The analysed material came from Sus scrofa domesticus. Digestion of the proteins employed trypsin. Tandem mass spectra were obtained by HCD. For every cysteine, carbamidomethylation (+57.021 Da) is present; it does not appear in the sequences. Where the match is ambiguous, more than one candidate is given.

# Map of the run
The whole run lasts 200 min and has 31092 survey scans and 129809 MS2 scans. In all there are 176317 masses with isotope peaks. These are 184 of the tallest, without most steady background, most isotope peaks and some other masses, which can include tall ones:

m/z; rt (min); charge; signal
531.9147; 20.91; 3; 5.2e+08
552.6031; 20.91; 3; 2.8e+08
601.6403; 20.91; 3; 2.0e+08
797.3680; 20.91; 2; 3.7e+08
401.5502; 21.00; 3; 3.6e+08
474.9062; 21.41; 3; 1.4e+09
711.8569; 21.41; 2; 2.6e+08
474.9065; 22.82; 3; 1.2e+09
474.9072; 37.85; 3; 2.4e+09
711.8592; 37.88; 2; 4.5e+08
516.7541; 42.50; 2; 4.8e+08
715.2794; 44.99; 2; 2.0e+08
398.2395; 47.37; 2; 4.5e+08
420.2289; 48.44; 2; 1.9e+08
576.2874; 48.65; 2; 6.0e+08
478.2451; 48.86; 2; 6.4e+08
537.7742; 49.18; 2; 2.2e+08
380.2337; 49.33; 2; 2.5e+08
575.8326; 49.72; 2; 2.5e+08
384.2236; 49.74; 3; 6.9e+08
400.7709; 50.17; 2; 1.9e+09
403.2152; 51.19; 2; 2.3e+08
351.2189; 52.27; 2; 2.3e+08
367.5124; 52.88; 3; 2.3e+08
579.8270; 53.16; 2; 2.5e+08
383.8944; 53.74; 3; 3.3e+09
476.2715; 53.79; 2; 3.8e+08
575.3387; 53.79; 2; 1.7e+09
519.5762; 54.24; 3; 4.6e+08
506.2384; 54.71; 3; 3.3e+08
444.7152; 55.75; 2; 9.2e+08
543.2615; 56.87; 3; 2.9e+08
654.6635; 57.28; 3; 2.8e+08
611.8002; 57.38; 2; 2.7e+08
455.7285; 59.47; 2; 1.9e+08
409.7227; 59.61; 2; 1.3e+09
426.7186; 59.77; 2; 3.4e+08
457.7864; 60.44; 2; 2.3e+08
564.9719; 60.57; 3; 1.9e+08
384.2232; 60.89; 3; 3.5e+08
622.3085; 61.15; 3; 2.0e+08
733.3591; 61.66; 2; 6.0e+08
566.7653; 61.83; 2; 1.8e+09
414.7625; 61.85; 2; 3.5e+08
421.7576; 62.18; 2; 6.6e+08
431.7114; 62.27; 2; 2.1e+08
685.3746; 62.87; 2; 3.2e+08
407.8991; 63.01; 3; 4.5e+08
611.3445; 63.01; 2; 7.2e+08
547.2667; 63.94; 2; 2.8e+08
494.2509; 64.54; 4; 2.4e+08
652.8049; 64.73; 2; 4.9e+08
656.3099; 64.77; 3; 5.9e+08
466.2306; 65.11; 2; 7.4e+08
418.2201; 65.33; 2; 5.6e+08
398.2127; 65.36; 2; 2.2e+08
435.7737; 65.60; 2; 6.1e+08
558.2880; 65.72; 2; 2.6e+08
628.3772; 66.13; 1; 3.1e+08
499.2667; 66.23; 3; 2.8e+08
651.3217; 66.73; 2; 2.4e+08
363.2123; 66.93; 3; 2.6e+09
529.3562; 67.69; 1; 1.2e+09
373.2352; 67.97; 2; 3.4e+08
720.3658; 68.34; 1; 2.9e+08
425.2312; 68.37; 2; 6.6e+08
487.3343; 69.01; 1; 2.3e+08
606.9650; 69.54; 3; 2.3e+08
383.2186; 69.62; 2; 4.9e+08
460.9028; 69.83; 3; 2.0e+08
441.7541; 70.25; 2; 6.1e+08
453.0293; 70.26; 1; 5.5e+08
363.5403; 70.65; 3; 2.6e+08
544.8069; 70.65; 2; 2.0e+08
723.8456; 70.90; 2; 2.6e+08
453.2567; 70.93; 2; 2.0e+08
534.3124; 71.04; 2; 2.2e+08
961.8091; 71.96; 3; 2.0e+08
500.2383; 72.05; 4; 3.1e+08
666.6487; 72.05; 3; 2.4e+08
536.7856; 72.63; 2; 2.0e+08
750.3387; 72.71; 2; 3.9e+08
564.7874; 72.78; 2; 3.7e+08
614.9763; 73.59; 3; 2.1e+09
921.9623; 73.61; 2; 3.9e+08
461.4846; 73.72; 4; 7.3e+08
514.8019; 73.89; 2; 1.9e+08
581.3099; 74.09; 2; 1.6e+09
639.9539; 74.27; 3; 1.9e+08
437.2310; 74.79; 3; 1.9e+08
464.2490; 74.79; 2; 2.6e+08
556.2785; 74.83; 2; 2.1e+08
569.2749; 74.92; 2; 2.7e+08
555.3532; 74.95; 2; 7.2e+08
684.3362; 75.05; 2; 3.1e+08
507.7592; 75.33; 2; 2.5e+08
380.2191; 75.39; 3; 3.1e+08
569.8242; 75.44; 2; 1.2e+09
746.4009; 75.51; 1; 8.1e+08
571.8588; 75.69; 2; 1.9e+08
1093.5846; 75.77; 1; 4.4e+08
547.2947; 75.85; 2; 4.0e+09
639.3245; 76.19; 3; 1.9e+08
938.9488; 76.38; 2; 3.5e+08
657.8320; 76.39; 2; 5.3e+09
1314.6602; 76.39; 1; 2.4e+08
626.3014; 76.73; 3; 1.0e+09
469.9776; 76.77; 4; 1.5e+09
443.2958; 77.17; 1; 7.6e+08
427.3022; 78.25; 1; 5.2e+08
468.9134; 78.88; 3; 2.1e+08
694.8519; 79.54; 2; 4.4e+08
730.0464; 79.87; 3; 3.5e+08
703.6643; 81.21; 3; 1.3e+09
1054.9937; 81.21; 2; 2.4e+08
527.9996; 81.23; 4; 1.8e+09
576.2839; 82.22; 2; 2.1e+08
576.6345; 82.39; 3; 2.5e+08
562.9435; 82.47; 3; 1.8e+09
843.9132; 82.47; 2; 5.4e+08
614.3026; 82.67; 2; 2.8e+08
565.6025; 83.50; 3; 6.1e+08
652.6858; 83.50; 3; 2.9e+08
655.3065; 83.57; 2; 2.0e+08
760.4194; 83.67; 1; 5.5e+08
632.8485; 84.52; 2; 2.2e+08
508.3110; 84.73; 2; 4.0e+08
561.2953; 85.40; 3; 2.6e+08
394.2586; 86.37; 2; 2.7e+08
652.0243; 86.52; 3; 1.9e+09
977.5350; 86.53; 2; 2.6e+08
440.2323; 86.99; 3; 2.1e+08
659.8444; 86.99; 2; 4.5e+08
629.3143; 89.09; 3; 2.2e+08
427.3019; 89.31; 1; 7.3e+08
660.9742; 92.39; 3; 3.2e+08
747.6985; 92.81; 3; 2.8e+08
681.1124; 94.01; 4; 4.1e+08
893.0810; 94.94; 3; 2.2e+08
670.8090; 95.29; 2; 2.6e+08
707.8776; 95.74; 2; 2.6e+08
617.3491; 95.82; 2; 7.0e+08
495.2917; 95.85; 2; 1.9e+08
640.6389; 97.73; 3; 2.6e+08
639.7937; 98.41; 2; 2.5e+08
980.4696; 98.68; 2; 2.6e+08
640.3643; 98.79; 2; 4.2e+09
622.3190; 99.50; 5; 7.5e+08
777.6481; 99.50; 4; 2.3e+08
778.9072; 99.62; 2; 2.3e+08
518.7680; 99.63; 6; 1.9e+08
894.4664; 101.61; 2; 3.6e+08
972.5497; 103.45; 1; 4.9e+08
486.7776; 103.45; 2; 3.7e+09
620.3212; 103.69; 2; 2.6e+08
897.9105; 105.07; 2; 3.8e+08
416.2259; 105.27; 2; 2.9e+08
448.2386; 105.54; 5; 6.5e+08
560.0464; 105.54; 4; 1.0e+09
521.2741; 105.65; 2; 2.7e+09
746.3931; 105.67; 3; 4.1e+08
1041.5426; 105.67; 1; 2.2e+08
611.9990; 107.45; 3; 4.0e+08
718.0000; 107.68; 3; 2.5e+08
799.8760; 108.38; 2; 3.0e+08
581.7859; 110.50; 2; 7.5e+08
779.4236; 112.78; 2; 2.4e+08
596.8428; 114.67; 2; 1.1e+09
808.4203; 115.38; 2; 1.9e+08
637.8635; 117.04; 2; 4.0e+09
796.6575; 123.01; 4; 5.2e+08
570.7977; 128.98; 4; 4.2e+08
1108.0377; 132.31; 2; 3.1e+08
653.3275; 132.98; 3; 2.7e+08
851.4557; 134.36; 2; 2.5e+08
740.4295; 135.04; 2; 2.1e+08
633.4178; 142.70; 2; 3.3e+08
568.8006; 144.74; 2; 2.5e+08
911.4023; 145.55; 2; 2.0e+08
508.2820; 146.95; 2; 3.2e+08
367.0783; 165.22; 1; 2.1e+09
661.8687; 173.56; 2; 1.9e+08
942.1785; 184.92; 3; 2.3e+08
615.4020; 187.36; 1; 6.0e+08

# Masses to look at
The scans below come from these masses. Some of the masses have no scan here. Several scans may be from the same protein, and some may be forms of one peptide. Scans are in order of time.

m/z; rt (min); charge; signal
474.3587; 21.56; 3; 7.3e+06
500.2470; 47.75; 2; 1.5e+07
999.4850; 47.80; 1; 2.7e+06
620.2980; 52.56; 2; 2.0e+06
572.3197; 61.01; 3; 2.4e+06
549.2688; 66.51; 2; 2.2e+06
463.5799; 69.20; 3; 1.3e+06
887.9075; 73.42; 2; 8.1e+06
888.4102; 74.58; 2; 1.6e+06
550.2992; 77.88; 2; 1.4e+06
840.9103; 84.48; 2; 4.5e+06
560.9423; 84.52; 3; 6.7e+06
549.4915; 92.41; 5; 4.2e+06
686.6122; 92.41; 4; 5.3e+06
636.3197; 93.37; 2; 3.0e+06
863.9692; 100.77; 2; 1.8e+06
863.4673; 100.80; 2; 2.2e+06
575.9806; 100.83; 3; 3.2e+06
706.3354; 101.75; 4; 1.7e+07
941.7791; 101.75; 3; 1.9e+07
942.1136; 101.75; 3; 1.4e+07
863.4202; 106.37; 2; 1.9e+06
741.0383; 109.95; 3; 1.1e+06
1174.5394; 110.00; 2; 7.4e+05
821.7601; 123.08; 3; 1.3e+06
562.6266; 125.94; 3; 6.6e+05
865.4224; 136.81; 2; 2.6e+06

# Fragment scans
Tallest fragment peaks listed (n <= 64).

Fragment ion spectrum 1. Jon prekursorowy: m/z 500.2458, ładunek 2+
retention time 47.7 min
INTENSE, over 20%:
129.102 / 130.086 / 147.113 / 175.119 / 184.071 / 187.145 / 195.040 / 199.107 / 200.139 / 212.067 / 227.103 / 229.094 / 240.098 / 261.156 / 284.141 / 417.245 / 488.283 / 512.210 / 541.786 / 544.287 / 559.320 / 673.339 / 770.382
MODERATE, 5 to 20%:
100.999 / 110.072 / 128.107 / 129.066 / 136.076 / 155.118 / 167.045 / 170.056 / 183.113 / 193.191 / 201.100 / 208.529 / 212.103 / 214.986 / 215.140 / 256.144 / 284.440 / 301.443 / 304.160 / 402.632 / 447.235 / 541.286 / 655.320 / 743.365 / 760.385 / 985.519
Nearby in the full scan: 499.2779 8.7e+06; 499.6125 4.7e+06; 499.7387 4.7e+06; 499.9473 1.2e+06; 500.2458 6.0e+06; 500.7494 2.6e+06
Annotated peaks:
m/z 175.12: y1 +R
m/z 304.16: y2 +E
m/z 417.25: y3 +L
m/z 488.28: y4 +A
m/z 559.32: y5 +A
m/z 240.10: b2 +[Gln->pyro-Glu]-QQ
m/z 512.21: b5 +SNA
m/z 743.37: y7-NH3
m/z 212.10: a2
Possible identities:
  [Gln->pyro-Glu]-QQSNAALER 99%
From: Chloride intracellular channel protein (CLIC5, A0A5G2Q7W2)

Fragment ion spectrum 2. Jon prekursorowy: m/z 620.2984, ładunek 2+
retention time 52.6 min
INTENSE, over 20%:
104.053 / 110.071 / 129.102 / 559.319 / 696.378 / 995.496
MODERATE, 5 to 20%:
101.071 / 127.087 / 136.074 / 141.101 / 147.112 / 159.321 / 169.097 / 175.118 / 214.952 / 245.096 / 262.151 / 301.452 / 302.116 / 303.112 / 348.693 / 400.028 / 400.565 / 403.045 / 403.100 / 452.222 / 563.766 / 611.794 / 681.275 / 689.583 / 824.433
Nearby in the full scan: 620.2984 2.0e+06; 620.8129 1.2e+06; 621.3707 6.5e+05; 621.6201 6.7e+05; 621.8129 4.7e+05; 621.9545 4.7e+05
Annotated peaks:
m/z 175.12: y1 +R
m/z 262.15: y2 +S
m/z 559.32: y5 +PSI
m/z 696.38: y6 +H
m/z 348.69: y6^2
m/z 824.43: y7 +Q
m/z 995.50: y9 +GN
m/z 563.77: y10^2 +M
m/z 245.10: b2 +[Acetyl]-AM
m/z 302.12: b3 +G
m/z 681.28: b6 +NQH
m/z 303.11: int(MGN)
m/z 101.07: imm. Q
m/z 104.05: imm. M
m/z 110.07: imm. H
Possible identities:
  [Acetyl]-AMGNQHPSISR 99%
From: BAG family molecular chaperone regulator 5 (CKB, A0A4X1TS40)

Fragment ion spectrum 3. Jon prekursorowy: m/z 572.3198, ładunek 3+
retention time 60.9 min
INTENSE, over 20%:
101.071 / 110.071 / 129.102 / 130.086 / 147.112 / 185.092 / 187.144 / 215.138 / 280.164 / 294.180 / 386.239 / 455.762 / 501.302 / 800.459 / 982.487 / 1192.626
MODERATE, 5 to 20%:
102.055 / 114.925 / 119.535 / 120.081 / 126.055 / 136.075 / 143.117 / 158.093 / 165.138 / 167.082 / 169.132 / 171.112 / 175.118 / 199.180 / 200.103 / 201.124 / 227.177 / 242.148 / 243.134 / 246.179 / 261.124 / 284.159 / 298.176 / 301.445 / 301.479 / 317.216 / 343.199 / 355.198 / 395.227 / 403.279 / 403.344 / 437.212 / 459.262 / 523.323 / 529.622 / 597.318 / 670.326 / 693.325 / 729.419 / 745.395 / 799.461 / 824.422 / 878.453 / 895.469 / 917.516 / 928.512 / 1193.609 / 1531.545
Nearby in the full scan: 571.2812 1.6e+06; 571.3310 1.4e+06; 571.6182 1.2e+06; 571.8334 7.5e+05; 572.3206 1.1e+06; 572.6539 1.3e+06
Annotated peaks:
m/z 147.11: y1 +K
m/z 317.22: y3 +VA
m/z 501.30: y5 +PS
m/z 355.20: y7^2 +AH
m/z 824.42: y8 +D
m/z 895.47: y9 +A
m/z 982.49: y10 +S
m/z 1192.63: y12 +PL
m/z 745.40: y15^2 +PSL
m/z 529.62: y16^3 +P
m/z 523.32: b5
m/z 129.10: y1-H2O
m/z 130.09: y1-NH3
m/z 201.12: y2-NH3
m/z 386.24: y4-H2O
m/z 242.15: y5-H2O^2
m/z 280.16: int(PSL-H2O)
m/z 284.16: int(PSV)
m/z 298.18: int(PSL)
m/z 395.23: int(PPSL)
m/z 110.07: imm. H
Possible identities:
  KPPSLPLSADAHPSVAK 99%
From: BAG family molecular chaperone regulator 5 (CKB, A0A4X1TS40)

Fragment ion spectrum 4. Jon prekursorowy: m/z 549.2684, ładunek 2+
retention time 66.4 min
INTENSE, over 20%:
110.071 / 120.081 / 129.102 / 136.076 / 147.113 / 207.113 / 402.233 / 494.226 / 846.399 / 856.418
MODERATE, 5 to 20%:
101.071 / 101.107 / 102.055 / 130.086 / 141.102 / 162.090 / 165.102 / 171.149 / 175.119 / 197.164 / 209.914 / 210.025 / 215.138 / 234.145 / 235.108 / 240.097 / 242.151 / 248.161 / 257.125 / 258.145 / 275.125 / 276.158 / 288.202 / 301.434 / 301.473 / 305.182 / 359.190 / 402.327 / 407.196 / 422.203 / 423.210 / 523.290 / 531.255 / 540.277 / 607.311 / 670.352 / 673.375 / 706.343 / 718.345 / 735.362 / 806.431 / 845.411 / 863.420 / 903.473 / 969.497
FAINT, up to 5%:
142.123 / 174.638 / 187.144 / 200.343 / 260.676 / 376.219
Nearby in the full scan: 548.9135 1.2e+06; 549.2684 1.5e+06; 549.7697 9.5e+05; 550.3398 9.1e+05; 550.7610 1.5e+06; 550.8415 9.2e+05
Annotated peaks:
m/z 147.11: y1 +K
m/z 276.16: y2 +E
m/z 407.20: y3 +M
m/z 494.23: y4 +S
m/z 607.31: y5 +L
m/z 735.36: y6 +Q
m/z 863.42: y7 +Q
m/z 235.11: b2 +SF
m/z 129.10: y1-H2O
m/z 130.09: y1-NH3
m/z 258.15: y2-H2O
m/z 718.35: y6-NH3
m/z 359.19: y6-H2O^2
m/z 845.41: y7-H2O
m/z 846.40: y7-NH3
m/z 423.21: y7-H2O^2
m/z 207.11: a2
m/z 242.15: int(QL)
m/z 257.13: int(QQ)
m/z 101.07: imm. Q
m/z 101.11: imm. K
m/z 102.06: imm. E
m/z 120.08: imm. F
Possible identities:
  SFQQLSMEK 99%
From: Transforming, acidic coiled-coil containing protein 1 (TACC1, A0A0B8RVF7)

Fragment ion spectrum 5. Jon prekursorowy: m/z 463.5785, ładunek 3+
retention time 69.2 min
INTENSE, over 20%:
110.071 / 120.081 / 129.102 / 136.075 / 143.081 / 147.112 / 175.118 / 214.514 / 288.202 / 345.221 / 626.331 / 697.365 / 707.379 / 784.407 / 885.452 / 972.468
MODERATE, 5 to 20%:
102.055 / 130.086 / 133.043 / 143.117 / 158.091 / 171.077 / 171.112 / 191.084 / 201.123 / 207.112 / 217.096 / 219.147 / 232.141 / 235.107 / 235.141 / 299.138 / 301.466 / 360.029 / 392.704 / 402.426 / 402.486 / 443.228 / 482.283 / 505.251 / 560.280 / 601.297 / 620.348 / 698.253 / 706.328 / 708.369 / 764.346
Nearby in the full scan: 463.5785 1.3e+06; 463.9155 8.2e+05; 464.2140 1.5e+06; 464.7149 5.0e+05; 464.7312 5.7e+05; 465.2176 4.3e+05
Annotated peaks:
m/z 175.12: y1 +R
m/z 232.14: y2 +G
m/z 345.22: y3 +L
m/z 482.28: y4 +H
m/z 626.33: y6 +GS
m/z 697.37: y7 +A
m/z 784.41: y8 +S
m/z 392.70: y8^2
m/z 885.45: y9 +T
m/z 443.23: y9^2
m/z 972.47: y10 +S
m/z 560.28: y11^2 +F
m/z 171.11: b2 +IG
m/z 158.09: y1-NH3
m/z 601.30: y12-NH3^2
m/z 143.12: a2
m/z 207.11: int(FS-CO)
m/z 217.10: int(FS-H2O)
m/z 235.11: int(FS)
m/z 110.07: imm. H
m/z 120.08: imm. F
Possible identities:
  IGVFSTSAGSHLGR 99%
From: Ras-related protein Rab-23 (F1RZV2)

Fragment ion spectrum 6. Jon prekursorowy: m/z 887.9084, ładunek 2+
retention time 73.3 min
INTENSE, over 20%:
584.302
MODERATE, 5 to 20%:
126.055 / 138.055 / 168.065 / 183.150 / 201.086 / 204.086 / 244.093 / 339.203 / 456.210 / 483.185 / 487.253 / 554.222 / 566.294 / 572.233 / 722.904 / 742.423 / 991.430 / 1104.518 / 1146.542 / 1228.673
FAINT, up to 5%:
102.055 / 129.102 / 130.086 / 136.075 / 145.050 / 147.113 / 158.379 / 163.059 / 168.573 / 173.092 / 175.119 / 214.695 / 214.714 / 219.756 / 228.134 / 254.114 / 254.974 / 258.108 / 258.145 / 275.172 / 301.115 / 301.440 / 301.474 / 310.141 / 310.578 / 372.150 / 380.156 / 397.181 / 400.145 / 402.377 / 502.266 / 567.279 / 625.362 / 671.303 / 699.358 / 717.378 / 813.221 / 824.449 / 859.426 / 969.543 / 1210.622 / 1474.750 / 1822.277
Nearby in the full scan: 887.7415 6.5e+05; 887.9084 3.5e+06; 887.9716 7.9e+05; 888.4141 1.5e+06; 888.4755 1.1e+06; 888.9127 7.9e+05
Annotated peaks:
m/z 147.11: y1 +K
m/z 275.17: y2 +Q
m/z 487.25: y4 +PD
m/z 584.30: y5 +P
m/z 991.43: y8 +YED
m/z 1104.52: y9 +L
m/z 201.09: b2 +EA
m/z 572.23: b7
m/z 671.30: b8 +V
m/z 129.10: y1-H2O
m/z 130.09: y1-NH3
m/z 258.15: y2-NH3
m/z 566.29: y5-H2O
m/z 567.28: y5-NH3
m/z 254.11: b3-H2O
m/z 483.19: b6-H2O
m/z 554.22: b7-H2O
m/z 102.06: a1
m/z 173.09: a2
m/z 228.13: int(GAV)
m/z 244.09: int(DQ)
m/z 301.12: int(AGDG)
m/z 310.14: int(DPP)
m/z 136.08: imm. Y
Possible identities:
  EAAGDGAVLYEDPPDQK 99%
From: DNA-(apurinic or apyrimidinic site) endonuclease (APEX1, A0A8D0T387)

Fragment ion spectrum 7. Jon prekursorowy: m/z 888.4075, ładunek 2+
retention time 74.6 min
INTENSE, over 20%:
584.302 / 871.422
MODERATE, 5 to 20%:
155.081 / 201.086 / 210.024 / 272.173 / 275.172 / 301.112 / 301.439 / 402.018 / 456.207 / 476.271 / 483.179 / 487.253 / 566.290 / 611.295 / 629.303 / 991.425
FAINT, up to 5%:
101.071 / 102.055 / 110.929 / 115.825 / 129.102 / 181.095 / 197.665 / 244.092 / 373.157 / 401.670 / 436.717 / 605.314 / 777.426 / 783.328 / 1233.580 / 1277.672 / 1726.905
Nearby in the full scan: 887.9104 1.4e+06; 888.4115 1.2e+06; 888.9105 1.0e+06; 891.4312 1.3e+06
Annotated peaks:
m/z 275.17: y2 +QK
m/z 487.25: y4 +PD
m/z 584.30: y5 +P
m/z 991.43: y8 +YED
m/z 201.09: b2 +EA
m/z 129.10: y1-H2O
m/z 566.29: y5-H2O
m/z 629.30: y11-NH3^2
m/z 483.18: b6-H2O
m/z 102.06: a1
m/z 244.09: int(DQ)
m/z 301.11: int(AGDG)
m/z 101.07: imm. Q
Possible identities:
  EAAGDGAVLYEDPPDQK as its M+1 isotope 90%
From: DNA-(apurinic or apyrimidinic site) endonuclease (APEX1, A0A8D0T387)

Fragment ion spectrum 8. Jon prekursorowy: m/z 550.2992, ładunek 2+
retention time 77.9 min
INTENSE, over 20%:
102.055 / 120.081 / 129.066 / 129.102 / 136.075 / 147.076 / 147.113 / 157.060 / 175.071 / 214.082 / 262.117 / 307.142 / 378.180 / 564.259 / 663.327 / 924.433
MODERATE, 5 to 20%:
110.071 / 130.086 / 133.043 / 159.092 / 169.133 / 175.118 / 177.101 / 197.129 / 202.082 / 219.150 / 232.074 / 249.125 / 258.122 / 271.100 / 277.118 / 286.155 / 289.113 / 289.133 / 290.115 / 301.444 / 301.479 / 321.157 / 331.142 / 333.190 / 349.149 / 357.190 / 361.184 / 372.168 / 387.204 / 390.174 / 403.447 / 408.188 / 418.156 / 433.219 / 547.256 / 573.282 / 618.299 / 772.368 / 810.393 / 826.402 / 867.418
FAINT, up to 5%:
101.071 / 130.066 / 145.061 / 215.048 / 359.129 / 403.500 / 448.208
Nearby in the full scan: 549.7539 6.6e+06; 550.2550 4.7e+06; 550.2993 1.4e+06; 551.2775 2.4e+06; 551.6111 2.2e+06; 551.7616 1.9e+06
Annotated peaks: -
Possible identities: no reliable match
A peptide near this m/z would explain some peaks: SSGGFVWACK/2 at m/z 549.75, with y1 147.11, b2 175.07, b4 289.11, y2 307.14, y3 378.18, y4 564.26, y5 663.33, y6 810.39, y7 867.42

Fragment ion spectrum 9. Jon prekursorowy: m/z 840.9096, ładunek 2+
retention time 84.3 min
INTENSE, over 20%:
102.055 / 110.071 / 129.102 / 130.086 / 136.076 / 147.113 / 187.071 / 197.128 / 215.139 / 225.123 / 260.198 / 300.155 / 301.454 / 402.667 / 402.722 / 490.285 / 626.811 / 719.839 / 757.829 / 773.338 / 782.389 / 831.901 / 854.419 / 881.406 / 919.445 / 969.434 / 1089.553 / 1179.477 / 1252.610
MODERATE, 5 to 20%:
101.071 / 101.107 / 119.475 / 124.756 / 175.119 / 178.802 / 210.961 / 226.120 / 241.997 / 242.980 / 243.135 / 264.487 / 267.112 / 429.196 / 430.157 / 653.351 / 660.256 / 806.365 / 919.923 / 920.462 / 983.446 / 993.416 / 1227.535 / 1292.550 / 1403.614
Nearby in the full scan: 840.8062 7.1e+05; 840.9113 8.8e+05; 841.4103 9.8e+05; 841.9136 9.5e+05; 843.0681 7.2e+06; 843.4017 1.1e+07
Annotated peaks:
m/z 147.11: y1 +K
m/z 260.20: y2 +I
m/z 490.29: y4 +TE
m/z 653.35: y5 +Y
m/z 782.39: y6 +E
m/z 919.45: y7 +H
m/z 1089.55: y9 +GL
m/z 1252.61: y10 +Y
m/z 626.81: y10^2
m/z 719.84: y12^2 +GE
m/z 243.14: b2 +EL
m/z 300.16: b3 +G
m/z 429.20: b4 +E
m/z 129.10: y1-H2O
m/z 130.09: y1-NH3
m/z 225.12: b2-H2O
m/z 881.41: b8-H2O
m/z 1403.61: b12-H2O
m/z 102.06: a1
m/z 215.14: a2
m/z 831.90: parent-H2O^2
m/z 187.07: int(GE)
m/z 101.11: imm. K
m/z 110.07: imm. H
m/z 136.08: imm. Y
Possible identities:
  ELGEYGLHEYTEIK 99%
From: Aldehyde dehydrogenase 1A1 (A0A8D1TNV3)

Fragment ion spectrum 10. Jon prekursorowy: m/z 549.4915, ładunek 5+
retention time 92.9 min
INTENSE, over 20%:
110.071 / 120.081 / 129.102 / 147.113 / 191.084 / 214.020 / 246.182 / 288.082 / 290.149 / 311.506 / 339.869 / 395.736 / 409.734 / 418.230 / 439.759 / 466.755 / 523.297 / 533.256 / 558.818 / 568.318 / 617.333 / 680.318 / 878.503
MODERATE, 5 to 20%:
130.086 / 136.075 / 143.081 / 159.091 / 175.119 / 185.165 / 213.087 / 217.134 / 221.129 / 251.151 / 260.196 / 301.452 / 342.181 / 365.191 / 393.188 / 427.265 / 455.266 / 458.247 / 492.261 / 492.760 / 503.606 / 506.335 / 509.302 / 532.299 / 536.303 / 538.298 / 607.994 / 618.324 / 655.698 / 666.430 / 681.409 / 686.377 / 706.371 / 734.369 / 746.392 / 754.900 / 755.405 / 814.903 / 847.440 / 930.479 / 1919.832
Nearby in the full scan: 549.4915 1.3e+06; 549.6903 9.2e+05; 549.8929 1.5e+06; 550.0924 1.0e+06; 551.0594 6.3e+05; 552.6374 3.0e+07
Annotated peaks:
m/z 147.11: y1 +K
m/z 246.18: y2 +V
m/z 418.23: y4 +GD
m/z 533.26: y5 +N[Deamidated]
m/z 680.32: y6 +F
m/z 618.32: y11^2
m/z 568.32: b5
m/z 681.41: b6 +L
m/z 409.73: b7^2 +H
m/z 466.76: b8^2 +N
m/z 311.51: b8^3
m/z 523.30: b9^2 +L
m/z 558.82: b10^2 +A
m/z 686.38: b13^2 +PGT
m/z 754.90: b14^2 +H
m/z 503.61: b14^3
m/z 617.33: b17^3 +PPF
m/z 129.10: y1-H2O
m/z 130.09: y1-NH3
m/z 458.25: b8-NH3^2
m/z 746.39: b14-NH3^2
m/z 251.15: int(LH)
m/z 288.08: int(N[Deamidated]GD)
m/z 342.18: int(PPF)
m/z 365.19: int(LHN)
m/z 393.19: int(PGTH)
m/z 455.27: int(PPFL)
m/z 110.07: imm. H
m/z 120.08: imm. F
m/z 755.41: b14^2+i
Possible identities:
  RKPADLHNLAPGTHPPFLTFN[Deamidated]GDVK 99%
From: Chloride intracellular channel protein (CLIC5, A0A5G2Q7W2)

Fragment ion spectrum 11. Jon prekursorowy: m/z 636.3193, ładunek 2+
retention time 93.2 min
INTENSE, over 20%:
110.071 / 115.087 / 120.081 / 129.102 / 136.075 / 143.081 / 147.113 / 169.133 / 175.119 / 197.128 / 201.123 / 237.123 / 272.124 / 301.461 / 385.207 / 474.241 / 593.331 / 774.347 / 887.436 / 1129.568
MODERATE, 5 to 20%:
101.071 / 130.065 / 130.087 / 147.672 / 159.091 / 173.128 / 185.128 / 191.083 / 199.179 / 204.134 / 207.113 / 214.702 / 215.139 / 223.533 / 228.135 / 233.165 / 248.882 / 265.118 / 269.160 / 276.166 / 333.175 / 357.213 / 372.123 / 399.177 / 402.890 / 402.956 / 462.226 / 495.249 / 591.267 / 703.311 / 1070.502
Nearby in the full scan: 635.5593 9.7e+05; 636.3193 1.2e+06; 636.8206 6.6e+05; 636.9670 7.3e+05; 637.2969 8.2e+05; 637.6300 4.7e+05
Annotated peaks: -
Possible identities: not identified

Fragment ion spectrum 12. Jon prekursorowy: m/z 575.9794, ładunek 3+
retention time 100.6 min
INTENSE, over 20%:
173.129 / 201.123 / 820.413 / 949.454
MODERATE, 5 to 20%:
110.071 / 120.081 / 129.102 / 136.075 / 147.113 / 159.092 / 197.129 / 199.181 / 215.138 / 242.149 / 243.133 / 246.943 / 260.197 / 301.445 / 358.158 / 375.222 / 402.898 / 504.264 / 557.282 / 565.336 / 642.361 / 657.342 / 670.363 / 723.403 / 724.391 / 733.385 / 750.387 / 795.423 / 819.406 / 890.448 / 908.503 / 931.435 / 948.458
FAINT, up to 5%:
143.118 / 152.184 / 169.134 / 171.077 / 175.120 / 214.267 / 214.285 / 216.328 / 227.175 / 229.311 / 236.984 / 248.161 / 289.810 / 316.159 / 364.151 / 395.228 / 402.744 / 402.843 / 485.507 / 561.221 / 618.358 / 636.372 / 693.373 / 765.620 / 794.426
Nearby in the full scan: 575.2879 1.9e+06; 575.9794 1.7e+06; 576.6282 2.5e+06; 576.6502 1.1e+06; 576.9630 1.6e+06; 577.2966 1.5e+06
Annotated peaks:
m/z 147.11: y1 +K
m/z 248.16: y2 +T
m/z 395.23: y3 +F
m/z 565.34: y5 +GI
m/z 636.37: y6 +A
m/z 723.40: y7 +S
m/z 557.28: b5
m/z 670.36: b6 +L
m/z 890.45: b8 +YG
m/z 129.10: y1-H2O
m/z 618.36: y6-H2O
m/z 242.15: int(AGI)
m/z 120.08: imm. F
m/z 136.08: imm. Y
Possible identities:
  RANNTLYGLSAGIFTK 99%
From: Aldehyde dehydrogenase 1A1 (A0A8D1TNV3)

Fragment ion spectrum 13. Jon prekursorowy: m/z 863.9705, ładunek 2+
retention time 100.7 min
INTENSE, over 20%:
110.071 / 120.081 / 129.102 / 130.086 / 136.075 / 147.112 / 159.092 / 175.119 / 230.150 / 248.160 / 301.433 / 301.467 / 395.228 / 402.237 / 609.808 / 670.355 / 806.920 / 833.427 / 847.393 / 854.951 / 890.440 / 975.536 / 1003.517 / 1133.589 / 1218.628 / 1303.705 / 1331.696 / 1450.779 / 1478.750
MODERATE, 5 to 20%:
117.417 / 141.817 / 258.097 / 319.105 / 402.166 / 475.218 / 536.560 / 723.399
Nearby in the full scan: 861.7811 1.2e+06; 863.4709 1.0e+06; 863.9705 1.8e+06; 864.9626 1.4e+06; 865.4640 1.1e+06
Annotated peaks:
m/z 147.11: y1 +K
m/z 248.16: y2 +T
m/z 395.23: y3 +F
m/z 723.40: y7
m/z 670.36: b6
m/z 833.43: b7 +Y
m/z 890.44: b8 +G
m/z 1003.52: b9 +L
m/z 1218.63: b12 +SAG
m/z 609.81: b12^2
m/z 1331.70: b13 +I
m/z 1478.75: b14 +F
m/z 129.10: y1-H2O
m/z 130.09: y1-NH3
m/z 230.15: y2-H2O
m/z 975.54: a9
m/z 1303.71: a13
m/z 1450.78: a14
m/z 854.95: parent-NH3^2
m/z 120.08: imm. F
m/z 136.08: imm. Y
Possible identities:
  RANNTLYGLSAGIFTK as its M+1 isotope 99%
From: Aldehyde dehydrogenase 1A1 (A0A8D1TNV3)

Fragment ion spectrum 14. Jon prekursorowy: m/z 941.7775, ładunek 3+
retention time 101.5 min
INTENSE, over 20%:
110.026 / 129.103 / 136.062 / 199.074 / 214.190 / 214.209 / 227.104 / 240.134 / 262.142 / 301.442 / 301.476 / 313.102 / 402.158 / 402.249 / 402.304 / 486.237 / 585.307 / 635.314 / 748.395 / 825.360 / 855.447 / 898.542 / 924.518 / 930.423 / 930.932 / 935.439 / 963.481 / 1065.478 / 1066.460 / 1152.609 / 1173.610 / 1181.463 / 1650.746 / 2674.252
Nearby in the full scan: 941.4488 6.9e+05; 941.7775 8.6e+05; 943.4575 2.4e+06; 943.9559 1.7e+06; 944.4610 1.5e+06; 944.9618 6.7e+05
Annotated peaks:
m/z 262.14: y2 +DK
m/z 1066.46: y9
m/z 825.36: y14^2
m/z 930.42: y16^2 +PL
m/z 635.31: b5
m/z 748.40: b6 +L
m/z 963.48: b8 +NT
m/z 1173.61: b10 +PL
m/z 129.10: y1-H2O
m/z 214.19: a2
m/z 935.44: parent-H2O^3
m/z 930.93: y16^2+i
Possible identities:
  KLDDYLNTPLPEEIDTSTREDDDK as its M+1 isotope 90%
From: Chloride intracellular channel protein (CLIC5, A0A5G2Q7W2)

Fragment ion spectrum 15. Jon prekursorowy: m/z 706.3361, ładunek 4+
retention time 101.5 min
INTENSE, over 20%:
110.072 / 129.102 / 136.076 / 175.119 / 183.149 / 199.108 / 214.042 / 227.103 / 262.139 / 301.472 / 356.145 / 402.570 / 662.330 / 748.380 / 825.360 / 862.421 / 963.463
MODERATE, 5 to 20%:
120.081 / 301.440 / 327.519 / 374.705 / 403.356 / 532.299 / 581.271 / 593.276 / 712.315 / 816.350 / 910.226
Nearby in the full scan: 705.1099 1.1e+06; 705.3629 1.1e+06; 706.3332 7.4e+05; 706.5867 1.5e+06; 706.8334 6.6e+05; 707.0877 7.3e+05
Annotated peaks:
m/z 262.14: y2 +DK
m/z 712.32: y12^2
m/z 825.36: y14^2 +PE
m/z 748.38: b6
m/z 374.71: b6^2
m/z 862.42: b7 +N
m/z 963.46: b8 +T
m/z 129.10: y1-H2O
m/z 816.35: y14-H2O^2
m/z 356.15: int(PEE)
m/z 136.08: imm. Y
Possible identities:
  KLDDYLNTPLPEEIDTSTREDDDK 90%
From: Chloride intracellular channel protein (CLIC5, A0A5G2Q7W2)

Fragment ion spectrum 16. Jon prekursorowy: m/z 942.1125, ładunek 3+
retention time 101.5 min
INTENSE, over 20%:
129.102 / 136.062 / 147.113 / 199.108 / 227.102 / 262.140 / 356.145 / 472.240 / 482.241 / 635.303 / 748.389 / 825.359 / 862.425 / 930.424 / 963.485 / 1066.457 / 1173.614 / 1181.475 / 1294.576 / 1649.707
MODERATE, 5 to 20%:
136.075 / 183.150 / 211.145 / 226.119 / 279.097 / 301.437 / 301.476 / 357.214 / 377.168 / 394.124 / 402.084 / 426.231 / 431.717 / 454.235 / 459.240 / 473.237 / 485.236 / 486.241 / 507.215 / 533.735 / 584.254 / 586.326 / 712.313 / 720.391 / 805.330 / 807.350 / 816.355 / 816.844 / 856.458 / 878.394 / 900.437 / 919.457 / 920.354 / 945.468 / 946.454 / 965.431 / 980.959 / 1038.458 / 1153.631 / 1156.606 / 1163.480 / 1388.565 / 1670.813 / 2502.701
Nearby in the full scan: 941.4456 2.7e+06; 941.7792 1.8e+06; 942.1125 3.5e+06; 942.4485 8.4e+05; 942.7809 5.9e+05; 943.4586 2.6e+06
Annotated peaks:
m/z 147.11: y1 +K
m/z 262.14: y2 +D
m/z 377.17: y3 +D
m/z 878.39: y7
m/z 965.43: y8 +S
m/z 1066.46: y9 +T
m/z 533.74: y9^2
m/z 1181.48: y10 +D
m/z 1294.58: y11 +I
m/z 712.31: y12^2 +E
m/z 1649.71: y14 +PE
m/z 825.36: y14^2
m/z 930.42: y16^2 +PL
m/z 980.96: y17^2 +T
m/z 357.21: b3 +KLD
m/z 472.24: b4 +D
m/z 635.30: b5 +Y
m/z 748.39: b6 +L
m/z 862.43: b7 +N
m/z 431.72: b7^2
m/z 963.49: b8 +T
m/z 482.24: b8^2
m/z 1173.61: b10 +PL
m/z 129.10: y1-H2O
m/z 1163.48: y10-H2O
m/z 816.36: y14-H2O^2
m/z 816.84: y14-NH3^2
m/z 454.24: b4-H2O
m/z 945.47: b8-H2O
m/z 946.45: b8-NH3
m/z 473.24: b8-H2O^2
m/z 1156.61: b10-NH3
m/z 720.39: a6
m/z 183.15: int(PL-CO)
m/z 199.11: int(TP)
m/z 211.15: int(PL)
m/z 227.10: int(PE)
m/z 279.10: int(DY)
m/z 356.15: int(PEE)
m/z 394.12: int(DDY)
m/z 584.25: int(PEEID)
m/z 136.08: imm. Y
Possible identities:
  KLDDYLNTPLPEEIDTSTREDDDK as its M+2 isotope 98%
From: Chloride intracellular channel protein (CLIC5, A0A5G2Q7W2)

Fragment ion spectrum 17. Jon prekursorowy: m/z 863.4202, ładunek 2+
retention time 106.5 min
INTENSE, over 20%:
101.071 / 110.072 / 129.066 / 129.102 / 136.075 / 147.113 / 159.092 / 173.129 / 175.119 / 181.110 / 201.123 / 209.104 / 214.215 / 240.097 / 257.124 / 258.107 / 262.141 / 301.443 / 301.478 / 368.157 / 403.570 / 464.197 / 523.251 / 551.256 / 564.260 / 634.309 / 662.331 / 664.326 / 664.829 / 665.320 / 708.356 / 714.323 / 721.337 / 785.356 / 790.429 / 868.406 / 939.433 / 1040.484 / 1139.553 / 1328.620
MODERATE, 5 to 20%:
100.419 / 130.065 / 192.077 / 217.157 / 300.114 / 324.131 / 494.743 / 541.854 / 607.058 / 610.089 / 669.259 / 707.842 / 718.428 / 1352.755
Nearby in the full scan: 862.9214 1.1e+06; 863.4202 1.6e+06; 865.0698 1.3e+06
Annotated peaks:
m/z 147.11: y1 +K
m/z 262.14: y2 +D
m/z 464.20: y4 +SD
m/z 634.31: y6 +GL
m/z 721.34: y7 +S
m/z 868.41: y8 +F
m/z 939.43: y9 +A
m/z 1040.48: y10 +T
m/z 1139.55: y11 +V
m/z 201.12: b2 +SI
m/z 129.10: y1-H2O
m/z 173.13: a2
m/z 101.07: imm. Q
Possible identities:
  SIEQQVTAFSGLSDDK as its M+1 isotope 98%
From: BAG family molecular chaperone regulator 5 (CKB, A0A4X1TS40)

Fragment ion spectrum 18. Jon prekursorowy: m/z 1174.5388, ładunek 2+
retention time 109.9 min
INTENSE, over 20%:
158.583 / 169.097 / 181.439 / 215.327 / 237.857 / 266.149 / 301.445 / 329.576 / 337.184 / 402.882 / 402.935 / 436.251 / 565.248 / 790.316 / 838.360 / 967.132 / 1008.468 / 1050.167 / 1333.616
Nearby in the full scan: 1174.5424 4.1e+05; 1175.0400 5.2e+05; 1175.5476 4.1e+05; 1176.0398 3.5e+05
Annotated peaks:
m/z 565.25: y5
m/z 838.36: y7 +CL
m/z 1008.47: y9 +GI
m/z 1333.62: y12 +PLD
m/z 169.10: b2 +AP
m/z 337.18: b4-H2O
m/z 436.25: b5-H2O
Possible identities:
  APVSVACGGESPLDGICLSESDK 60%
From: Transforming, acidic coiled-coil containing protein 1 (TACC1, A0A0B8RVF7), if the peptide is right

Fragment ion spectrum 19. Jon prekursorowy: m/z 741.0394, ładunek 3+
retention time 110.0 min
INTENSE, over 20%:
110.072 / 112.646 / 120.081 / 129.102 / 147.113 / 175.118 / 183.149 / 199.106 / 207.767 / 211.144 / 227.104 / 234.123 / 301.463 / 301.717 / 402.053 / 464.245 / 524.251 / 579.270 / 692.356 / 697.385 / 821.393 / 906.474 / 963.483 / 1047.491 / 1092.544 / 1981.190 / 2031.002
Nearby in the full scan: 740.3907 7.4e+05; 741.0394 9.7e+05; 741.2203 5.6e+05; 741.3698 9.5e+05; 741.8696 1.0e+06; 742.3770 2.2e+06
Annotated peaks:
m/z 175.12: y1 +R
m/z 464.25: y4 +TST
m/z 579.27: y5 +D
m/z 692.36: y6 +I
m/z 821.39: y7 +E
m/z 1047.49: y9 +PE
m/z 524.25: y9^2
m/z 963.48: b8
Possible identities:
  KLDDYLNTPLPEEIDTSTR as its M+1 isotope 90%
From: Chloride intracellular channel protein (CLIC5, A0A5G2Q7W2)

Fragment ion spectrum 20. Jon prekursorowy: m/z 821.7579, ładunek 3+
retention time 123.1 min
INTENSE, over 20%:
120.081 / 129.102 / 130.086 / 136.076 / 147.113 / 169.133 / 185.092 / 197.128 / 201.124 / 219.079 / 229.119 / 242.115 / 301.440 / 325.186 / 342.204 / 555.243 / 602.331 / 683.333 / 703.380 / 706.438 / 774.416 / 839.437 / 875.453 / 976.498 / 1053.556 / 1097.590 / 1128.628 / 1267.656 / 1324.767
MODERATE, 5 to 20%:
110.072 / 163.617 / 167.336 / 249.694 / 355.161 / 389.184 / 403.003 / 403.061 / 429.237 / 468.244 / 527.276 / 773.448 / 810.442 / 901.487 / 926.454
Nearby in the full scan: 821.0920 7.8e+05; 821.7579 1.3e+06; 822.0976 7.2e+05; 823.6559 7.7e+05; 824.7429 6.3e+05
Annotated peaks:
m/z 147.11: y1 +K
m/z 602.33: y5
m/z 703.38: y6 +T
m/z 774.42: y7 +A
m/z 875.45: y8 +T
m/z 976.50: y9 +T
m/z 229.12: b2 +DL
m/z 342.20: b3 +L
m/z 429.24: b4 +S
m/z 1053.56: b10
m/z 527.28: b10^2
m/z 1267.66: b12 +VD
m/z 129.10: y1-H2O
m/z 130.09: y1-NH3
m/z 389.18: y3-NH3
m/z 468.24: b5-H2O
m/z 201.12: a2
m/z 169.13: int(PV-CO)
m/z 197.13: int(PV)
m/z 325.19: int(PVQ)
m/z 555.24: int(PQDVD)
m/z 120.08: imm. F
Possible identities:
  DLLSGVKPQDVDFATTATPVQMK as its M+2 isotope 99%
From: CCA tRNA nucleotidyltransferase 1, mitochondrial (TRNT1, A0A4X1V6A7)

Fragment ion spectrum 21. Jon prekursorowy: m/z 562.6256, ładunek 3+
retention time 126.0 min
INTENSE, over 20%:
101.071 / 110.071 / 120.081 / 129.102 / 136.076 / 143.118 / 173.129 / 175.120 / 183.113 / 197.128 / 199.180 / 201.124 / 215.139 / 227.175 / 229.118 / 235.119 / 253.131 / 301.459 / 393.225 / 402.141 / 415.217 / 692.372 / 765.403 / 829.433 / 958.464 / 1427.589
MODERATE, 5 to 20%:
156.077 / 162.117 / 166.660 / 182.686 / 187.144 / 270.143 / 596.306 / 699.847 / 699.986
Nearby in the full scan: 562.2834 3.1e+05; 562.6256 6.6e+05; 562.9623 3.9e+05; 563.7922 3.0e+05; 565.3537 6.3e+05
Annotated peaks:
m/z 175.12: y1 +R
m/z 393.23: y3 +AF
m/z 692.37: y6 +AID
m/z 829.43: y7 +H
m/z 415.22: y7^2
m/z 958.46: y8 +E
m/z 229.12: b2 +DL
m/z 201.12: a2
m/z 101.07: imm. Q
m/z 110.07: imm. H
m/z 120.08: imm. F
Possible identities:
  DLQGLTVEHAIDAFR as its M+1 isotope 90%
From: U4/U6.U5 tri-snRNP-associated protein 1 isoform X1 (A0A481CZ23)

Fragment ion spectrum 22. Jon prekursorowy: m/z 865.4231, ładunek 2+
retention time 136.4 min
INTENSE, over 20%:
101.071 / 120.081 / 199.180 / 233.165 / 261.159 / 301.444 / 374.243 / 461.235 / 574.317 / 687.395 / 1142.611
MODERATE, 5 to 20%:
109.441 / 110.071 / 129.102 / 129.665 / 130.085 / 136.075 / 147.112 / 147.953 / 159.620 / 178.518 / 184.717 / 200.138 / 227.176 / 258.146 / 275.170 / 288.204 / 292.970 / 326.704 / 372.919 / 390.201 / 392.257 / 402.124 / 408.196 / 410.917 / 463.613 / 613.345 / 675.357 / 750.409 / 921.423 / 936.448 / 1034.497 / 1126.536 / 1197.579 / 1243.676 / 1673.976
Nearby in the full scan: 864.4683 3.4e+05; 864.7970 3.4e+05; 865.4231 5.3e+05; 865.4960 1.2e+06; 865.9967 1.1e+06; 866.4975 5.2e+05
Annotated peaks:
m/z 288.20: y2 +IR
m/z 675.36: y6
m/z 921.42: y8 +MD
m/z 1034.50: y9 +L
m/z 1197.58: y10 +Y
m/z 261.16: b2 +LF
m/z 233.17: a2
m/z 408.20: int(YLM)
m/z 120.08: imm. F
m/z 136.08: imm. Y
Possible identities:
  LFSNAYLMDLGGCIR 90%
From: Aldehyde dehydrogenase 1A1 (A0A8D1TNV3)

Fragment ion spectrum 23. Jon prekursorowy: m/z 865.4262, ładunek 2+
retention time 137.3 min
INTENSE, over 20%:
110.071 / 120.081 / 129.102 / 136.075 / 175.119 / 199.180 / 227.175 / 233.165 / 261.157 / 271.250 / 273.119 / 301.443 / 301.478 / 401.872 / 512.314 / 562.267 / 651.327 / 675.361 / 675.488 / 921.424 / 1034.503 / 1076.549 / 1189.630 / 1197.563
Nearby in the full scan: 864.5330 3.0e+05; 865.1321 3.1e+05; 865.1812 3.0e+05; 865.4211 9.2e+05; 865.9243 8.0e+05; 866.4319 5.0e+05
The same precursor as scan 22. Recurring here: scan 22's b2, y6, y8, y9 and y10.
Annotated peaks:
m/z 175.12: y1 +R
m/z 562.27: y5
m/z 675.36: y6 +L
m/z 921.42: y8 +MD
m/z 1034.50: y9 +L
m/z 1197.56: y10 +Y
m/z 261.16: b2 +LF
m/z 233.17: a2
m/z 273.12: int(SNA)
m/z 120.08: imm. F
m/z 136.08: imm. Y
Possible identities:
  LFSNAYLMDLGGCIR 99%
From: Aldehyde dehydrogenase 1A1 (A0A8D1TNV3)

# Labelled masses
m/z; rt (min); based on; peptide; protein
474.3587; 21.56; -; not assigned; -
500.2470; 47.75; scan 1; [Gln->pyro-Glu]-QQSNAALER; CLIC5
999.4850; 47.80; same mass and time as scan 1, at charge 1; [Gln->pyro-Glu]-QQSNAALER; CLIC5
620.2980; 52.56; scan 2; [Acetyl]-AMGNQHPSISR; CKB
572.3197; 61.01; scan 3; KPPSLPLSADAHPSVAK; CKB
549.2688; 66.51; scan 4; SFQQLSMEK; TACC1
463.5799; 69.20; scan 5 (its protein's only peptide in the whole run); IGVFSTSAGSHLGR; Ras-related protein Rab-23 (F1RZV2) (rests on one peptide)
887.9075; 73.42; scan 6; EAAGDGAVLYEDPPDQK; APEX1
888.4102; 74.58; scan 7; EAAGDGAVLYEDPPDQK as its M+1 isotope; APEX1
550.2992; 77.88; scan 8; not assigned; -
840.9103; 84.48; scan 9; ELGEYGLHEYTEIK; Aldehyde dehydrogenase 1A1 (A0A8D1TNV3)
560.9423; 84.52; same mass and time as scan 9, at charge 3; ELGEYGLHEYTEIK; Aldehyde dehydrogenase 1A1 (A0A8D1TNV3)
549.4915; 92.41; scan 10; RKPADLHNLAPGTHPPFLTFN[Deamidated]GDVK; CLIC5
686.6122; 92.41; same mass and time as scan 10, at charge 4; RKPADLHNLAPGTHPPFLTFN[Deamidated]GDVK; CLIC5
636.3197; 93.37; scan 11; not assigned; -
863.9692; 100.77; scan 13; RANNTLYGLSAGIFTK as its M+1 isotope; Aldehyde dehydrogenase 1A1 (A0A8D1TNV3)
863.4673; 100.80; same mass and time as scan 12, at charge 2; RANNTLYGLSAGIFTK; Aldehyde dehydrogenase 1A1 (A0A8D1TNV3)
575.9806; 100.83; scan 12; RANNTLYGLSAGIFTK; Aldehyde dehydrogenase 1A1 (A0A8D1TNV3)
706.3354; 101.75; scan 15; KLDDYLNTPLPEEIDTSTREDDDK; CLIC5
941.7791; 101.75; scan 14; KLDDYLNTPLPEEIDTSTREDDDK as its M+1 isotope; CLIC5
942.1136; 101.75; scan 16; KLDDYLNTPLPEEIDTSTREDDDK as its M+2 isotope; CLIC5
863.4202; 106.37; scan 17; SIEQQVTAFSGLSDDK as its M+1 isotope; CKB
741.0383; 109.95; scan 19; KLDDYLNTPLPEEIDTSTR as its M+1 isotope; CLIC5
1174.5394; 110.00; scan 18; APVSVACGGESPLDGICLSESDK (uncertain); TACC1, if the peptide is right
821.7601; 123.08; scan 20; DLLSGVKPQDVDFATTATPVQMK as its M+2 isotope; TRNT1
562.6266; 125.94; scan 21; DLQGLTVEHAIDAFR as its M+1 isotope; U4/U6.U5 tri-snRNP-associated protein 1 isoform X1 (A0A481CZ23)
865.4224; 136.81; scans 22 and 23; LFSNAYLMDLGGCIR; Aldehyde dehydrogenase 1A1 (A0A8D1TNV3)

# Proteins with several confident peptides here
- Scans 1, 10, 14, 15, 16 and 19: 4 peptides of Chloride intracellular channel protein (CLIC5, A0A5G2Q7W2). These scans cover residues 219-243, 292-300 and 308-331 of its 413 residues.
- Scans 2, 3 and 17: 3 peptides of BAG family molecular chaperone regulator 5 (CKB, A0A4X1TS40). These scans cover residues 2-12, 22-37 and 169-185 of its 543 residues.
- Scans 9, 12, 13, 22 and 23: 3 peptides of Aldehyde dehydrogenase 1A1 (A0A8D1TNV3). These scans cover residues 120-134, 426-441 and 483-496 of its 507 residues.